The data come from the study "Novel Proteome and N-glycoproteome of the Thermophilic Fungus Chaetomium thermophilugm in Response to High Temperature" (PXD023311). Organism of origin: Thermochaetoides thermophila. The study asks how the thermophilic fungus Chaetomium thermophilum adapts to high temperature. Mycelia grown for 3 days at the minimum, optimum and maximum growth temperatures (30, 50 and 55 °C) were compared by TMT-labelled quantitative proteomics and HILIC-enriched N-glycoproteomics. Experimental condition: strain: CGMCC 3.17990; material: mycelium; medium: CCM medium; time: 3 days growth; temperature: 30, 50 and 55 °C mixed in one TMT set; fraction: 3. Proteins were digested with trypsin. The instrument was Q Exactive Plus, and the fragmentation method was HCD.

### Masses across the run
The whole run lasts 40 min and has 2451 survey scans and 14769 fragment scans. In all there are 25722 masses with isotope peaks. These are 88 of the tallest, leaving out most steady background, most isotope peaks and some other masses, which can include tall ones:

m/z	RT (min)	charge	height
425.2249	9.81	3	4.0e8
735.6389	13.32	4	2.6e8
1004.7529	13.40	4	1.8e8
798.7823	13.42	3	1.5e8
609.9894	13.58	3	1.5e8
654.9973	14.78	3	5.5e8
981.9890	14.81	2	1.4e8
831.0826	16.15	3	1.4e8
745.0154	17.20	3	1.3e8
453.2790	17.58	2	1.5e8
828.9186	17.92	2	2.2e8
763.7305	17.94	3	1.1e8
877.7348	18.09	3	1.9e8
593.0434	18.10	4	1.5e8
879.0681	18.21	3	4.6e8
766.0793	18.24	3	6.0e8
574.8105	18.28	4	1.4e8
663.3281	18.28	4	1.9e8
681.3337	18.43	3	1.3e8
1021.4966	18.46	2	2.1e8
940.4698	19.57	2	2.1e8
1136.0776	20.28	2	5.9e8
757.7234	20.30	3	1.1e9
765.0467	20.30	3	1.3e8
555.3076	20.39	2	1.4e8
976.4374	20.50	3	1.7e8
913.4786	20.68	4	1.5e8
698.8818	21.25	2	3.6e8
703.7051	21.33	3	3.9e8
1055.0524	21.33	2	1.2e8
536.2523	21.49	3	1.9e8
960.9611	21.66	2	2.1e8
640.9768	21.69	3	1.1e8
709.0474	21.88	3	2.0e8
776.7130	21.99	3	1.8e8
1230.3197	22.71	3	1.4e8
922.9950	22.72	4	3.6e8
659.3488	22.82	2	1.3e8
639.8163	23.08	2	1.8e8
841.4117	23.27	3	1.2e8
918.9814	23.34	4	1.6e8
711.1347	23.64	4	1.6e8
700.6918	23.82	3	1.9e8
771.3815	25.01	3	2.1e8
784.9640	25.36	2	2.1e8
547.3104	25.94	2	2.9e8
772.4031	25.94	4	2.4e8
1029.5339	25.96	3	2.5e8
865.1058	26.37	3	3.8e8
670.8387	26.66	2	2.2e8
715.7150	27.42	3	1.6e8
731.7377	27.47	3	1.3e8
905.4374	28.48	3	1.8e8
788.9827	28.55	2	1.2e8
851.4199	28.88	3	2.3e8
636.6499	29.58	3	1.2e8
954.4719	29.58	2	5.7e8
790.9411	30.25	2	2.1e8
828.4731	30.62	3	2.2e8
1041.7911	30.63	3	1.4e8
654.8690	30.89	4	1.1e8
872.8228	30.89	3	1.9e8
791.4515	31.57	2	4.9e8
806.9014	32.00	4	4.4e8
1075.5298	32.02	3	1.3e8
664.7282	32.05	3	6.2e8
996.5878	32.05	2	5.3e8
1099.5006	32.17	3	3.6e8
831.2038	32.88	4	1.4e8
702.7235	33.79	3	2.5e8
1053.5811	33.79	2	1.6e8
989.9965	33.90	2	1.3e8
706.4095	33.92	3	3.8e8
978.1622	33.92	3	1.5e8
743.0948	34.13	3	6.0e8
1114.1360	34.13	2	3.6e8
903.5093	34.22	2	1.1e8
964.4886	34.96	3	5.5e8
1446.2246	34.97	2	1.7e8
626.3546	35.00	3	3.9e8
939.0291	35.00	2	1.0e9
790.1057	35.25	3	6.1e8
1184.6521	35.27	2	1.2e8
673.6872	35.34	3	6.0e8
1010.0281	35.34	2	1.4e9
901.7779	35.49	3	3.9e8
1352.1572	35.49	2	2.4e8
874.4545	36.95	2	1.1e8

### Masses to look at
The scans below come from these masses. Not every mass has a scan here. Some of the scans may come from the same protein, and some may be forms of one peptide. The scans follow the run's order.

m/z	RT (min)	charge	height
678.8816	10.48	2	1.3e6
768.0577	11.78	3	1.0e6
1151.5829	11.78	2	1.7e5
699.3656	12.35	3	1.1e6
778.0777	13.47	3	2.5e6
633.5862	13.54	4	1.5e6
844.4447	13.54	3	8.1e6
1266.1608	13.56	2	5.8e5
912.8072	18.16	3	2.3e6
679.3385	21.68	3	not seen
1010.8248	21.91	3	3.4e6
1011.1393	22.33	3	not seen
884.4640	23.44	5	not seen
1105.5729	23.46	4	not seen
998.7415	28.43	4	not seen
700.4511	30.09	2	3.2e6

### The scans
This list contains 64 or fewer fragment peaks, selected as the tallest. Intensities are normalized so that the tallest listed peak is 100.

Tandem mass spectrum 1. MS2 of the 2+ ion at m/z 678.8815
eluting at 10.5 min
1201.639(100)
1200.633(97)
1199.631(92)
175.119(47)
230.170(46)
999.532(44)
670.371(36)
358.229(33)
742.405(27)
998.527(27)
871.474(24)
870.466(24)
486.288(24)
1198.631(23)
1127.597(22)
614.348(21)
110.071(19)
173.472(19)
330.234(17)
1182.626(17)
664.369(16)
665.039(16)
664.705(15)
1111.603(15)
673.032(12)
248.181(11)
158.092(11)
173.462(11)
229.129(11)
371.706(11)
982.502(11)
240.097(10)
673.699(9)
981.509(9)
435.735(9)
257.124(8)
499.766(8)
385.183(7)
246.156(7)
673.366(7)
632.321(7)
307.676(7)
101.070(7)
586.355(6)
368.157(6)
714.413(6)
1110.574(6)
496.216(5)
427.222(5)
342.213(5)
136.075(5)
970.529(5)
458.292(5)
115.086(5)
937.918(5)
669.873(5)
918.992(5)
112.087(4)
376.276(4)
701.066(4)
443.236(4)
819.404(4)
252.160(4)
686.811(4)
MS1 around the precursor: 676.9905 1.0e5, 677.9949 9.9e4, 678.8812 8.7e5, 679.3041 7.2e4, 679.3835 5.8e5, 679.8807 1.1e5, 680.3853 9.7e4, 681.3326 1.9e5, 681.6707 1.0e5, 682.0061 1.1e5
Labelled peaks:
m/z 101.070: imm(Q)
m/z 112.087: imm(R-NH3)
m/z 158.092: y1-NH3
m/z 175.119: y1
m/z 229.129: y2-NH3
m/z 230.170: cleaved tag
m/z 246.156: y2
m/z 330.234: a1
m/z 342.213: y3-NH3
m/z 358.229: b1
m/z 385.183: internal QQQ
m/z 458.292: a2
m/z 486.288: b2
m/z 586.355: a3
m/z 614.348: b3
m/z 669.873: parent-H2O²⁺
m/z 670.371: parent-NH3²⁺
m/z 714.413: a4
m/z 742.405: b4
m/z 870.466: b5
m/z 871.474: y7
m/z 970.529: a6
m/z 982.502: y8-NH3
m/z 998.527: b6
m/z 999.532: y8
m/z 1111.603: b7
Interpretation: (tmt)-QQQQQQLAR
Conf.: 99%
Close rivals: nothing close

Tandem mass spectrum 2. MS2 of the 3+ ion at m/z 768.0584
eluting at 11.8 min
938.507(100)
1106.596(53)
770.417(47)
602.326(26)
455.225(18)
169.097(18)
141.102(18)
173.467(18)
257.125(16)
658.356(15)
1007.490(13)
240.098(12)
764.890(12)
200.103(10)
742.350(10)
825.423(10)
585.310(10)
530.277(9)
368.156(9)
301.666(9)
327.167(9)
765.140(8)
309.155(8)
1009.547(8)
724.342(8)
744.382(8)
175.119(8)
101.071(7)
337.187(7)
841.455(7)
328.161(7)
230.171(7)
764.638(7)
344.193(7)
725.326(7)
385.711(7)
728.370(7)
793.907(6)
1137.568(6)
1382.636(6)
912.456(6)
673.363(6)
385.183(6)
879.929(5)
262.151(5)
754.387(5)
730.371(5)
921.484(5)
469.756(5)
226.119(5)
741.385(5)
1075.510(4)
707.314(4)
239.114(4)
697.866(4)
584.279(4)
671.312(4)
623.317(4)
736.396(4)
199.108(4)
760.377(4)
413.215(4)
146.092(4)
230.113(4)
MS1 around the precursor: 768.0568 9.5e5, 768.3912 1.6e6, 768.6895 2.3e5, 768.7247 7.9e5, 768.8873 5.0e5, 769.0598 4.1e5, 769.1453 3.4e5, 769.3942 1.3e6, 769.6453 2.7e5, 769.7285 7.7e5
Labelled peaks:
m/z 101.071: imm(Q)
m/z 141.102: internal AP-CO
m/z 169.097: internal AP
m/z 175.119: y1
m/z 199.108: internal PT
m/z 200.103: b2
m/z 226.119: internal QP
m/z 230.113: internal TQ
m/z 257.125: internal QQ
m/z 301.666: y6²⁺
m/z 309.155: internal PTQ-H2O
m/z 327.167: internal PTQ
m/z 328.161: b3
m/z 337.187: y7²⁺
m/z 385.183: internal QQQ
m/z 385.711: y8²⁺
m/z 455.225: internal PTQQ
m/z 469.756: y10²⁺
m/z 584.279: b5
m/z 602.326: y6
m/z 623.317: internal PTQQPA
m/z 671.312: b6
m/z 673.363: y7
m/z 724.342: b7-H2O
m/z 725.326: b7-NH3
m/z 742.350: b7
m/z 744.382: y22³⁺
m/z 770.417: y8
m/z 841.455: y9
m/z 921.484: y10-NH3
m/z 938.507: y10
m/z 1009.547: y11
m/z 1106.596: y12
Interpretation: AQQQQSAPTQQPAPAPAPATTGR
Conf.: 99%
Close rivals: nothing close

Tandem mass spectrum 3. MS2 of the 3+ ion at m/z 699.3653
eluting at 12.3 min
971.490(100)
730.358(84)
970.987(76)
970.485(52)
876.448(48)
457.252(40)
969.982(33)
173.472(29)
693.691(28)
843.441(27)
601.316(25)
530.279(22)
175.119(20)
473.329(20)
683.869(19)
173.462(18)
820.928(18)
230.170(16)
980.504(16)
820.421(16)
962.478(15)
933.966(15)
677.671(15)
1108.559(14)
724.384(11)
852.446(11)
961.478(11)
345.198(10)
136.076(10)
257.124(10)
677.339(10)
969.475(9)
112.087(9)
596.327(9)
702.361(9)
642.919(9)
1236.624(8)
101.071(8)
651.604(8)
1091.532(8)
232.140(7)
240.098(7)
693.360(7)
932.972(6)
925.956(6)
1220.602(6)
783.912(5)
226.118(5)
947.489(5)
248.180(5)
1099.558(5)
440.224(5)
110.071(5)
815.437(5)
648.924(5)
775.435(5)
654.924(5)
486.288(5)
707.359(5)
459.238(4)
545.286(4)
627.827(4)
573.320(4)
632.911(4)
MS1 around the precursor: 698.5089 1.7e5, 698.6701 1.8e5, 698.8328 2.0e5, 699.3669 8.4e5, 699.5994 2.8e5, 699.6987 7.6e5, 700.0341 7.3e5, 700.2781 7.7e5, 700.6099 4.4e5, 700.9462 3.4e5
Labelled peaks:
m/z 101.071: imm(Q)
m/z 112.087: imm(R-NH3)
m/z 175.119: y1
m/z 226.118: internal PQ
m/z 230.170: cleaved tag
m/z 232.140: y2
m/z 257.124: internal QQ
m/z 345.198: b1
m/z 440.224: y4-NH3
m/z 457.252: y4
m/z 459.238: b3
m/z 530.279: b4
m/z 573.320: a5
m/z 596.327: y5-NH3
m/z 601.316: b5
m/z 683.869: y11²⁺
m/z 693.360: parent-H2O³⁺
m/z 693.691: parent-NH3³⁺
m/z 702.361: a6
m/z 724.384: y6-NH3
m/z 730.358: b6
m/z 783.912: y13²⁺
m/z 820.421: b13²⁺
m/z 820.928: b13²⁺ 13C
m/z 843.441: b7
m/z 852.446: y7-NH3
m/z 876.448: y16²⁺
m/z 932.972: b15²⁺
m/z 961.478: b16²⁺
m/z 971.490: b8
m/z 980.504: y8-NH3
m/z 1099.558: b9
m/z 1108.559: y9-NH3
m/z 1236.624: y10-NH3
Interpretation: (tmt)-DGGAAEIQQQQQRPQGR
Conf.: 99%
Close rivals: nothing close

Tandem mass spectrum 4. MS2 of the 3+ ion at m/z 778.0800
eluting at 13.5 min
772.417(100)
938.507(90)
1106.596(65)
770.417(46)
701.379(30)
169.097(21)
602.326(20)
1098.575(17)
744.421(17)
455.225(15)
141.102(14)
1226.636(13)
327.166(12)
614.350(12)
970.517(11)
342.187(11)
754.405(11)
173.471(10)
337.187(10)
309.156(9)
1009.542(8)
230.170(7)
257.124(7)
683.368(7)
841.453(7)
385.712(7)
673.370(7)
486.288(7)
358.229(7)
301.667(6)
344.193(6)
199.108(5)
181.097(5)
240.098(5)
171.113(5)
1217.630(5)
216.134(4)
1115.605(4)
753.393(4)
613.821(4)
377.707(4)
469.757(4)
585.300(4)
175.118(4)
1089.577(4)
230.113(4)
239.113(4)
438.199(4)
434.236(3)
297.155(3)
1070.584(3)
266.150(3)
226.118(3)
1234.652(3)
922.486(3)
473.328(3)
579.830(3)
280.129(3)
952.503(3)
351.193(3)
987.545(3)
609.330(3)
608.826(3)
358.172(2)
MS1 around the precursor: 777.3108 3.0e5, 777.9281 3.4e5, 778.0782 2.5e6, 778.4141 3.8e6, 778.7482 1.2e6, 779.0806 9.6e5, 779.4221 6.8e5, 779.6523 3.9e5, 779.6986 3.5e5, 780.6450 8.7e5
Against scan 2, the neutral mass is about 30.06 Da heavier. Recurring here: that scan's y7²⁺, y8, y8²⁺, y9, y10, y10²⁺, y11 and y12. Shifted by that mass: scan 2's b3 to 358.229 (b1 here), b5 to 614.350 (b3 here), b6 to 701.379 (b4 here), b7 to 772.417 (b5 here).
Labelled peaks:
m/z 141.102: internal AP-CO
m/z 169.097: internal AP
m/z 171.113: internal PT-CO
m/z 175.118: y1
m/z 181.097: internal PT-H2O
m/z 199.108: internal PT
m/z 226.118: internal QP
m/z 230.113: internal TQ
m/z 230.170: cleaved tag
m/z 257.124: internal QQ
m/z 266.150: internal PAP
m/z 297.155: internal QPA
m/z 301.667: y6²⁺
m/z 309.156: internal PTQ-H2O
m/z 327.166: internal PTQ
m/z 337.187: y7²⁺
m/z 358.172: internal TQQ
m/z 358.229: b1
m/z 385.712: y8²⁺
m/z 434.236: y4
m/z 455.225: internal PTQQ
m/z 469.757: y10²⁺
m/z 486.288: b2
m/z 585.300: y6-NH3
m/z 602.326: y6
m/z 608.826: y13-H2O²⁺
m/z 609.330: y13-H2O²⁺ 13C
m/z 614.350: b3
m/z 683.368: b4-H2O
m/z 701.379: b4
m/z 744.421: a5
m/z 753.393: y8-NH3
m/z 754.405: b5-H2O
m/z 770.417: y8
m/z 772.417: b5
m/z 841.453: y9
m/z 938.507: y10
m/z 952.503: b7-H2O
m/z 970.517: b7
m/z 1009.542: y11
m/z 1070.584: a8
m/z 1089.577: y12-NH3
m/z 1098.575: b8
m/z 1106.596: y12
m/z 1217.630: y13-NH3
m/z 1226.636: b9
m/z 1234.652: y13
Interpretation: (tmt)-QQQSAPTQQPAPAPAPATTGR
Conf.: 99%
Close rivals: nothing close

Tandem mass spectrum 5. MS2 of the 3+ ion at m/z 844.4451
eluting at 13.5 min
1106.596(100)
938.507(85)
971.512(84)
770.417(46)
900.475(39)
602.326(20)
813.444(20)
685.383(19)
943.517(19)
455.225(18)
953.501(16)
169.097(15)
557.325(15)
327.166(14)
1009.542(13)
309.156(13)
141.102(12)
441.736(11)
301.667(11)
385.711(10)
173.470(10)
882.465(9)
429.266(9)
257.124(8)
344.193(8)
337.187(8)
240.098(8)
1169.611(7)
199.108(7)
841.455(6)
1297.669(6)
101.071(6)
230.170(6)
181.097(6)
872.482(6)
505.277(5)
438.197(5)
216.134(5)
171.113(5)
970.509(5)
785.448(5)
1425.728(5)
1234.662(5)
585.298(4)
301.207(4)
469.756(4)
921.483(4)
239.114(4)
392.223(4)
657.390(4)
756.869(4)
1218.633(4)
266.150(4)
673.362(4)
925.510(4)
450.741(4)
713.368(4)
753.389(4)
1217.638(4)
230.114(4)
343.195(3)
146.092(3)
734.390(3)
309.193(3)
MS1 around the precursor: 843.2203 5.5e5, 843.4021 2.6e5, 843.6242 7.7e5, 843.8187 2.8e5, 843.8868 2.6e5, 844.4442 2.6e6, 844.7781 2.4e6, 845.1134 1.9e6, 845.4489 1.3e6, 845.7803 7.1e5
Against scan 2, the neutral mass is about 229.16 Da heavier. The peaks in common include that scan's y7²⁺, y8, y8²⁺, y9, y10, y10²⁺, y11 and y12. Moved by the same mass: scan 2's b2 to 429.266, b3 to 557.325, b5 to 813.444, b6 to 900.475, b7 to 971.512.
Labelled peaks:
m/z 101.071: imm(Q)
m/z 141.102: internal AP-CO
m/z 169.097: internal AP
m/z 171.113: internal PT-CO
m/z 181.097: internal PT-H2O
m/z 199.108: internal PT
m/z 230.114: internal TQ
m/z 230.170: cleaved tag
m/z 257.124: internal QQ
m/z 266.150: internal PAP
m/z 301.207: b1
m/z 301.667: y6²⁺
m/z 309.156: internal PTQ-H2O
m/z 327.166: internal PTQ
m/z 337.187: y7²⁺
m/z 385.711: y8²⁺
m/z 429.266: b2
m/z 455.225: internal PTQQ
m/z 469.756: y10²⁺
m/z 505.277: y5
m/z 557.325: b3
m/z 585.298: y6-NH3
m/z 602.326: y6
m/z 657.390: a4
m/z 673.362: y7
m/z 685.383: b4
m/z 753.389: y8-NH3
m/z 770.417: y8
m/z 785.448: a5
m/z 813.444: b5
m/z 841.455: y9
m/z 872.482: a6
m/z 882.465: b6-H2O
m/z 900.475: b6
m/z 921.483: y10-NH3
m/z 938.507: y10
m/z 943.517: a7
m/z 953.501: b7-H2O
m/z 971.512: b7
m/z 1009.542: y11
m/z 1106.596: y12
m/z 1169.611: b9
m/z 1217.638: y13-NH3
m/z 1218.633: y13-NH3 13C
m/z 1234.662: y13
m/z 1297.669: b10
m/z 1425.728: b11
Interpretation: (tmt)-AQQQQSAPTQQPAPAPAPATTGR
Conf.: 99%
Close rivals: nothing close

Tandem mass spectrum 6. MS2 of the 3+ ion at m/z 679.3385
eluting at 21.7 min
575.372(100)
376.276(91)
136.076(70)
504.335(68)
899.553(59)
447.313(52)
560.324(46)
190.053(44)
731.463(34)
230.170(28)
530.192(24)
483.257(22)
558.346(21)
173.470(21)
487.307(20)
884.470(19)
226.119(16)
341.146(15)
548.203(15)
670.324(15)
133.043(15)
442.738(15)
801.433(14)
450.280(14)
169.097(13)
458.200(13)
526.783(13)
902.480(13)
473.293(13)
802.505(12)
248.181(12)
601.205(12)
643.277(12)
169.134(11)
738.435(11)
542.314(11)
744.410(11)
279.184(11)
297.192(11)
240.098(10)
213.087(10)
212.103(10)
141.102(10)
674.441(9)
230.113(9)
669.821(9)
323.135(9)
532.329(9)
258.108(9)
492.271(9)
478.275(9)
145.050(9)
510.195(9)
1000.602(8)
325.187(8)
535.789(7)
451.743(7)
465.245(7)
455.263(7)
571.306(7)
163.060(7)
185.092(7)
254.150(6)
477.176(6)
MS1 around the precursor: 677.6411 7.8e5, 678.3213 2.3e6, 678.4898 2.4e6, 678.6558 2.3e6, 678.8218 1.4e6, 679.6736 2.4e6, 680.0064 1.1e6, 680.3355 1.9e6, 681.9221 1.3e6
Labelled peaks:
m/z 133.043: imm(C(cam))
m/z 141.102: internal PA-CO
m/z 169.097: internal PA
m/z 190.053: b1
m/z 212.103: internal QT-H2O
m/z 226.119: internal PAG
m/z 230.113: internal QT
m/z 230.170: cleaved tag
m/z 240.098: internal EQ-H2O
m/z 258.108: internal EQ
m/z 325.187: internal PAGV
m/z 376.276: y1
m/z 447.313: y2
m/z 450.280: y7²⁺
m/z 477.176: internal SC(cam)QT
m/z 530.192: b4-H2O
m/z 548.203: b4
m/z 558.346: y3-NH3
m/z 575.372: y3
m/z 643.277: b5-H2O
m/z 674.441: y4
m/z 731.463: y5
m/z 802.505: y6
m/z 899.553: y7
m/z 1000.602: y8
Interpretation: (ac)-M(ox)EQTLSC(cam)QTPAGVQAK(tmt)
Conf.: 99%
Close rivals: nothing close

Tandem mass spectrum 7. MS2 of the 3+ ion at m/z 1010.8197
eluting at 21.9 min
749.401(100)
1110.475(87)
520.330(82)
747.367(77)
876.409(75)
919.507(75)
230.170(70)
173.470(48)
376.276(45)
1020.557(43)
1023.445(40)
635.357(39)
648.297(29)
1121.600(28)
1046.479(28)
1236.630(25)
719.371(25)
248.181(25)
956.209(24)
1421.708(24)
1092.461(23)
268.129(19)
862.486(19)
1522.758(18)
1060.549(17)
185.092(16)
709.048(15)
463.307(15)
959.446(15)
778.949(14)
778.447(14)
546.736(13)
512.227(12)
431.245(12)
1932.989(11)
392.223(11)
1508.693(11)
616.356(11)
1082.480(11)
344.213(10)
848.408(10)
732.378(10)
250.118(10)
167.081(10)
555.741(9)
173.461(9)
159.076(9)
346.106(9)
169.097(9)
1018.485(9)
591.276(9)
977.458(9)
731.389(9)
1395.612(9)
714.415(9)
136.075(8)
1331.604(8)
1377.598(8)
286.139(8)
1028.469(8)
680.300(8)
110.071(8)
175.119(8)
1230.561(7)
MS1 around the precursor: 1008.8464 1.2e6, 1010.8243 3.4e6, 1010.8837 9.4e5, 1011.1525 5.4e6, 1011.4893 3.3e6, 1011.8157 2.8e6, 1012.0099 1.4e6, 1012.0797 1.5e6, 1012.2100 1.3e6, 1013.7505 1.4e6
Labelled peaks:
m/z 159.076: internal TG
m/z 167.081: internal SP-H2O
m/z 185.092: internal SP
m/z 230.170: cleaved tag
m/z 268.129: internal GVE-H2O
m/z 286.139: internal GVE
m/z 344.213: b1
m/z 376.276: y1
m/z 431.245: b2
m/z 463.307: y2
m/z 520.330: y3
m/z 591.276: b3
m/z 635.357: y4
m/z 648.297: b4
m/z 719.371: a5
m/z 731.389: y5-H2O
m/z 732.378: y5-NH3
m/z 747.367: b5
m/z 749.401: y5
m/z 848.408: a6
m/z 862.486: y6
m/z 876.409: b6
m/z 919.507: y7
m/z 959.446: b7-CH4SO
m/z 1020.557: y8
m/z 1023.445: b7
m/z 1046.479: b8-CH4SO
m/z 1082.480: a8
m/z 1092.461: b8-H2O
m/z 1110.475: b8
m/z 1121.600: y9
m/z 1230.561: b10-CH4SO
m/z 1236.630: y10
m/z 1331.604: b11-CH4SO
m/z 1377.598: b11-H2O
m/z 1395.612: b11
m/z 1421.708: y12
m/z 1508.693: b12
m/z 1522.758: y13
Interpretation: (tmt)-NSC(cam)GVEM(ox)SPSTLTGQDTTGINDGSK(tmt)
Conf.: 99%
Close rivals: nothing close

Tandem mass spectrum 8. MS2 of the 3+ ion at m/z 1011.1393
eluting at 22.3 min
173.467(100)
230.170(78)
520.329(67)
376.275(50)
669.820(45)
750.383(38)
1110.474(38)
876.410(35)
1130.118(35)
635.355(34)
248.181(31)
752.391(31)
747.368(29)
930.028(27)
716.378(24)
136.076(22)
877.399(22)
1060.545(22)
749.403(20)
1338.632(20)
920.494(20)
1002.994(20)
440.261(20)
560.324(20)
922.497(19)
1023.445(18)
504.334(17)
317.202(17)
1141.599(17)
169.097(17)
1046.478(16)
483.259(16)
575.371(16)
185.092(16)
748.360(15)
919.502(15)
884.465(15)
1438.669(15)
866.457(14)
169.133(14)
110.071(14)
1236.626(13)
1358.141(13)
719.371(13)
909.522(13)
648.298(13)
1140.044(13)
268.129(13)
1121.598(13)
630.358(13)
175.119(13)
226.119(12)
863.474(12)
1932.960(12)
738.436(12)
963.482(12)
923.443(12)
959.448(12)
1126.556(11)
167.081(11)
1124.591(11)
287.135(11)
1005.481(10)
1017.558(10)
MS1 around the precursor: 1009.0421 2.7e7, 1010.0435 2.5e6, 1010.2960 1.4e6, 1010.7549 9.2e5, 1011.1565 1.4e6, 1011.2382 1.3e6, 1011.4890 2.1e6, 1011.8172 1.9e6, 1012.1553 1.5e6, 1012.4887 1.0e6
Labelled peaks:
m/z 230.170: cleaved tag
m/z 287.135: internal TGQ
m/z 376.275: y1
m/z 520.329: y3
m/z 635.355: y4
m/z 648.298: b4
m/z 719.371: a5
m/z 747.368: b5
m/z 749.403: y5
m/z 876.410: b6
m/z 919.502: y7
m/z 959.448: b7-CH4SO
m/z 1023.445: b7
m/z 1046.478: b8-CH4SO
m/z 1110.474: b8
m/z 1121.598: y9
m/z 1236.626: y10
Interpretation: (tmt)-NSC(cam)GVEM(ox)SPSTLTGQDTTGINDGSK(tmt) with an M+1 precursor
Conf.: 40%
Close rivals: (tmt)-NSC(cam)GVEM(ox)SPSTLTGQ(deam)DTTGINDGSK(tmt) (confidence 25%); (tmt)-NSC(cam)GVEM(ox)SPSTLTGQDTTGIN(deam)DGSK(tmt) (confidence 10%)

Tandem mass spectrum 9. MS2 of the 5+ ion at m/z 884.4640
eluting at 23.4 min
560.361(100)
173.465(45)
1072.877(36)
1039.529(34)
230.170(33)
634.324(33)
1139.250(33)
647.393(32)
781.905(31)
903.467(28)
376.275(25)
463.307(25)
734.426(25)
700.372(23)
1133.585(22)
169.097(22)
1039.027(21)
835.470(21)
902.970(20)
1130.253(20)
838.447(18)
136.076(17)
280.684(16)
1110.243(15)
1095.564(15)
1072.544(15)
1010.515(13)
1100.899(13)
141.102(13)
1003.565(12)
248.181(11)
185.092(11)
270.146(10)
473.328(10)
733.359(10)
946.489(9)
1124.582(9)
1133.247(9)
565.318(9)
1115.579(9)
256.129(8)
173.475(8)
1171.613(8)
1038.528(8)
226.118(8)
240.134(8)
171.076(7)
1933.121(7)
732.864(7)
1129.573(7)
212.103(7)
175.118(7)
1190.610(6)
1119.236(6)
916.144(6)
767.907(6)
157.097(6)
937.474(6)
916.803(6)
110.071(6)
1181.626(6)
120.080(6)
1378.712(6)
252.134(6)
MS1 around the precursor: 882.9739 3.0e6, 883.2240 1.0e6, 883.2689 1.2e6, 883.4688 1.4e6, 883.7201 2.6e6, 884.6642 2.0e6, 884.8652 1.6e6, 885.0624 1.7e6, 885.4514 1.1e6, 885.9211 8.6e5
Labelled peaks:
m/z 136.076: imm(Y)
m/z 141.102: internal PA-CO
m/z 157.097: internal SP-CO
m/z 169.097: internal PA
m/z 185.092: internal SP
m/z 212.103: internal PN
m/z 230.170: cleaved tag
m/z 252.134: internal PAT-H2O
m/z 256.129: internal SPA
m/z 270.146: internal PAT
m/z 280.684: y3²⁺
m/z 376.275: y1
m/z 463.307: y2
m/z 560.361: y3
m/z 634.324: b4
m/z 647.393: y4
m/z 700.372: b11²⁺
m/z 734.426: y5
m/z 781.905: b12²⁺
m/z 835.470: y6
m/z 838.447: b13²⁺
m/z 902.970: b14²⁺
m/z 903.467: b14²⁺ 13C
m/z 937.474: b15-H2O²⁺
m/z 946.489: b15²⁺
m/z 1003.565: y8
m/z 1010.515: b16²⁺
m/z 1039.027: b17²⁺
m/z 1039.529: b17²⁺ 13C
m/z 1072.544: b28³⁺
m/z 1072.877: b28³⁺ 13C
m/z 1095.564: b18²⁺
m/z 1110.243: b29³⁺
m/z 1139.250: b30³⁺
Interpretation: (tmt)-TSTDTRPVTPNYLESQGITSPNRPNTTGLSPATSSPSK(tmt)
Conf.: 90%
Close rivals: nothing close

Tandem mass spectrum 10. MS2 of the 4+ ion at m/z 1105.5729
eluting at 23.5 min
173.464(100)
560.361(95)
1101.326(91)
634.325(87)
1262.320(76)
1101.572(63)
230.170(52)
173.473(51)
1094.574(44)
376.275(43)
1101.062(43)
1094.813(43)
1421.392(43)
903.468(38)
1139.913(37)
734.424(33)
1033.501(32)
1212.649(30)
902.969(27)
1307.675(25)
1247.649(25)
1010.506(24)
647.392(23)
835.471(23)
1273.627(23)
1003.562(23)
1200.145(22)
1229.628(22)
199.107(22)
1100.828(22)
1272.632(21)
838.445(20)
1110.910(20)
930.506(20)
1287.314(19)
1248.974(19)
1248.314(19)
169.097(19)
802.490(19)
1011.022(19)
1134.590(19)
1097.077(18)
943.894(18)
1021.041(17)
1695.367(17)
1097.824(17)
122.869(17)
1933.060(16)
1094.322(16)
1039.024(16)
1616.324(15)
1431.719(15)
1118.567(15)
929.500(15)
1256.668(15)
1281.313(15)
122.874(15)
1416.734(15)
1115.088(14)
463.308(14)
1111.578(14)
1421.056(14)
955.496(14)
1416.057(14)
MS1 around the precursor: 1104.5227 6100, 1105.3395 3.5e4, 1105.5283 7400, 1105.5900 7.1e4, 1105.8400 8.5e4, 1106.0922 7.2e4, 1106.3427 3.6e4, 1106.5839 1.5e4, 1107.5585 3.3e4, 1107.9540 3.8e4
Labelled peaks:
m/z 230.170: cleaved tag
m/z 376.275: y1
m/z 463.308: y2
m/z 560.361: y3
m/z 634.325: b4
m/z 647.392: y4
m/z 734.424: y5
m/z 835.471: y6
m/z 838.445: b13²⁺
m/z 902.969: b14²⁺
m/z 903.468: b14²⁺ 13C
m/z 1003.562: y8
m/z 1010.506: b16²⁺
m/z 1021.041: y18²⁺
m/z 1039.024: b17²⁺
m/z 1100.828: parent-H2O⁴⁺
m/z 1101.062: parent-NH3⁴⁺
m/z 1115.088: y20²⁺
m/z 1200.145: y22²⁺
m/z 1229.628: b21-NH3²⁺
m/z 1262.320: y34³⁺
m/z 1307.675: y24²⁺
Interpretation: (tmt)-TSTDTRPVTPNYLESQGITSPNRPNTTGLSPATSSPSK(tmt) with an M+1 precursor
Conf.: 75%
Close rivals: nothing close

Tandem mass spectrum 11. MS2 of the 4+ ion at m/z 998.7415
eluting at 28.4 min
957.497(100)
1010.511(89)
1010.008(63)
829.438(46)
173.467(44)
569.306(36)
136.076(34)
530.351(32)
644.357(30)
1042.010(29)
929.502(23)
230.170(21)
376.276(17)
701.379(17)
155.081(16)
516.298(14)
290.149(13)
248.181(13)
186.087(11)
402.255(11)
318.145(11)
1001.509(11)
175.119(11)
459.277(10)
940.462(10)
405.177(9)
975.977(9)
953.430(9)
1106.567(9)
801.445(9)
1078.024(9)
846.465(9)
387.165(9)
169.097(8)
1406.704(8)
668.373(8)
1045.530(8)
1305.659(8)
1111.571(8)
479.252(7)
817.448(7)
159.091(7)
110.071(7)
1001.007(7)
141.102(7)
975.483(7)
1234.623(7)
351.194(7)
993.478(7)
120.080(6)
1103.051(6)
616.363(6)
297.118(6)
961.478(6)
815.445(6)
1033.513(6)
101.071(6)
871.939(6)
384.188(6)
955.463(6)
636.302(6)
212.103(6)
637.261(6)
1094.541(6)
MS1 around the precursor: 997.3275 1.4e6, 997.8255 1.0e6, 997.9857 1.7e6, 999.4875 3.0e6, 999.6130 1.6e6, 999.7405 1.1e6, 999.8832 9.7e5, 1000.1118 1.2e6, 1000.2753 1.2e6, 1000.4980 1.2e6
Labelled peaks:
m/z 101.071: imm(Q)
m/z 110.071: imm(H)
m/z 120.080: imm(F)
m/z 136.076: imm(Y)
m/z 141.102: internal AP-CO
m/z 155.081: internal PG
m/z 169.097: internal AP
m/z 175.119: y1
m/z 186.087: internal GQ
m/z 230.170: cleaved tag
m/z 318.145: internal PGY
m/z 384.188: y3-NH3
m/z 402.255: b2
m/z 405.177: internal PGYS
m/z 459.277: b3
m/z 516.298: b4
m/z 569.306: y5
m/z 616.363: a5
m/z 644.357: b5
m/z 668.373: y6
m/z 701.379: b6
m/z 801.445: a7
m/z 815.445: y7
m/z 829.438: b7
m/z 929.502: a8
m/z 940.462: b8-NH3
m/z 957.497: b8
m/z 961.478: y18-CH4SO²⁺
m/z 993.478: y18²⁺
m/z 1010.008: y19-CH4SO²⁺
m/z 1010.511: y19-CH4SO²⁺ 13C
m/z 1042.010: y19²⁺
m/z 1094.541: b10-NH3
m/z 1106.567: y10
m/z 1111.571: b10
m/z 1234.623: y11
m/z 1305.659: y12
m/z 1406.704: y13
Interpretation: (tmt)-TAGGQGQQPGYSSYLNAPPM(ox)PTHTAQSGFFVPAPER
Conf.: 98%
Close rivals: nothing close

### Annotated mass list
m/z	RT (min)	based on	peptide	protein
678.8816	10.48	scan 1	(tmt)-QQQQQQLAR	Something about silencing protein 4 domain-containing protein (G0SGP7)
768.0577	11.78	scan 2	AQQQQSAPTQQPAPAPAPATTGR	SANT SWI3, ADA2, N-coR and TFIIIB'' DNA-binding domain-containing protein (G0SFX6)
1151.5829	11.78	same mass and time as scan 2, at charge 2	AQQQQSAPTQQPAPAPAPATTGR	SANT SWI3, ADA2, N-coR and TFIIIB'' DNA-binding domain-containing protein (G0SFX6)
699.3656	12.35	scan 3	(tmt)-DGGAAEIQQQQQRPQGR	Something about silencing protein 4 domain-containing protein (G0SGP7)
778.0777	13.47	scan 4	(tmt)-QQQSAPTQQPAPAPAPATTGR	SANT SWI3, ADA2, N-coR and TFIIIB'' DNA-binding domain-containing protein (G0SFX6)
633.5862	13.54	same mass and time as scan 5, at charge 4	(tmt)-AQQQQSAPTQQPAPAPAPATTGR	SANT SWI3, ADA2, N-coR and TFIIIB'' DNA-binding domain-containing protein (G0SFX6)
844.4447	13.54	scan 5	(tmt)-AQQQQSAPTQQPAPAPAPATTGR	SANT SWI3, ADA2, N-coR and TFIIIB'' DNA-binding domain-containing protein (G0SFX6)
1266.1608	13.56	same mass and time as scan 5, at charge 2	(tmt)-AQQQQSAPTQQPAPAPAPATTGR	SANT SWI3, ADA2, N-coR and TFIIIB'' DNA-binding domain-containing protein (G0SFX6)
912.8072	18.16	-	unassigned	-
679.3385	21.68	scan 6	(ac)-M(ox)EQTLSC(cam)QTPAGVQAK(tmt)	Cholesterol oxidase (G0S7F7)
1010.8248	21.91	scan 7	(tmt)-NSC(cam)GVEM(ox)SPSTLTGQDTTGINDGSK(tmt)	Cholesterol oxidase (G0S7F7)
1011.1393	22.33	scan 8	(tmt)-NSC(cam)GVEM(ox)SPSTLTGQDTTGINDGSK(tmt) with an M+1 precursor (only a guess)	Cholesterol oxidase (G0S7F7), if the peptide is right
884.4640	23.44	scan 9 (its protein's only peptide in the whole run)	(tmt)-TSTDTRPVTPNYLESQGITSPNRPNTTGLSPATSSPSK(tmt)	Oxidoreductase-like protein (G0SBG8) (rests on one peptide)
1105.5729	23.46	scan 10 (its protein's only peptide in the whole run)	(tmt)-TSTDTRPVTPNYLESQGITSPNRPNTTGLSPATSSPSK(tmt) with an M+1 precursor (uncertain)	Oxidoreductase-like protein (G0SBG8), if the peptide is right (rests on one peptide)
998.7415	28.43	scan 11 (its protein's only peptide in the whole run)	(tmt)-TAGGQGQQPGYSSYLNAPPM(ox)PTHTAQSGFFVPAPER	non-specific serine/threonine protein kinase (G0S6N1) (rests on one peptide)
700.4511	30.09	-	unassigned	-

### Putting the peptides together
- Scans 1 and 3: 2 peptides of Something about silencing protein 4 domain-containing protein (CTHT_0067110, G0SGP7, Chaetomium thermophilum). These scans cover residues 38-46 and 110-126 of its 658 residues.
- Scans 2, 4 and 5: 2 peptides of SANT SWI3, ADA2, N-coR and TFIIIB'' DNA-binding domain-containing protein (CTHT_0072500, G0SFX6, Chaetomium thermophilum). These scans cover residues 164-186 of its 452 residues.
- Scans 6 and 7: 2 peptides of Cholesterol oxidase (CTHT_0027980, G0S7F7, Chaetomium thermophilum). These scans cover residues 1-16 and 310-334 of its 1364 residues. Scan 8 may belong here too.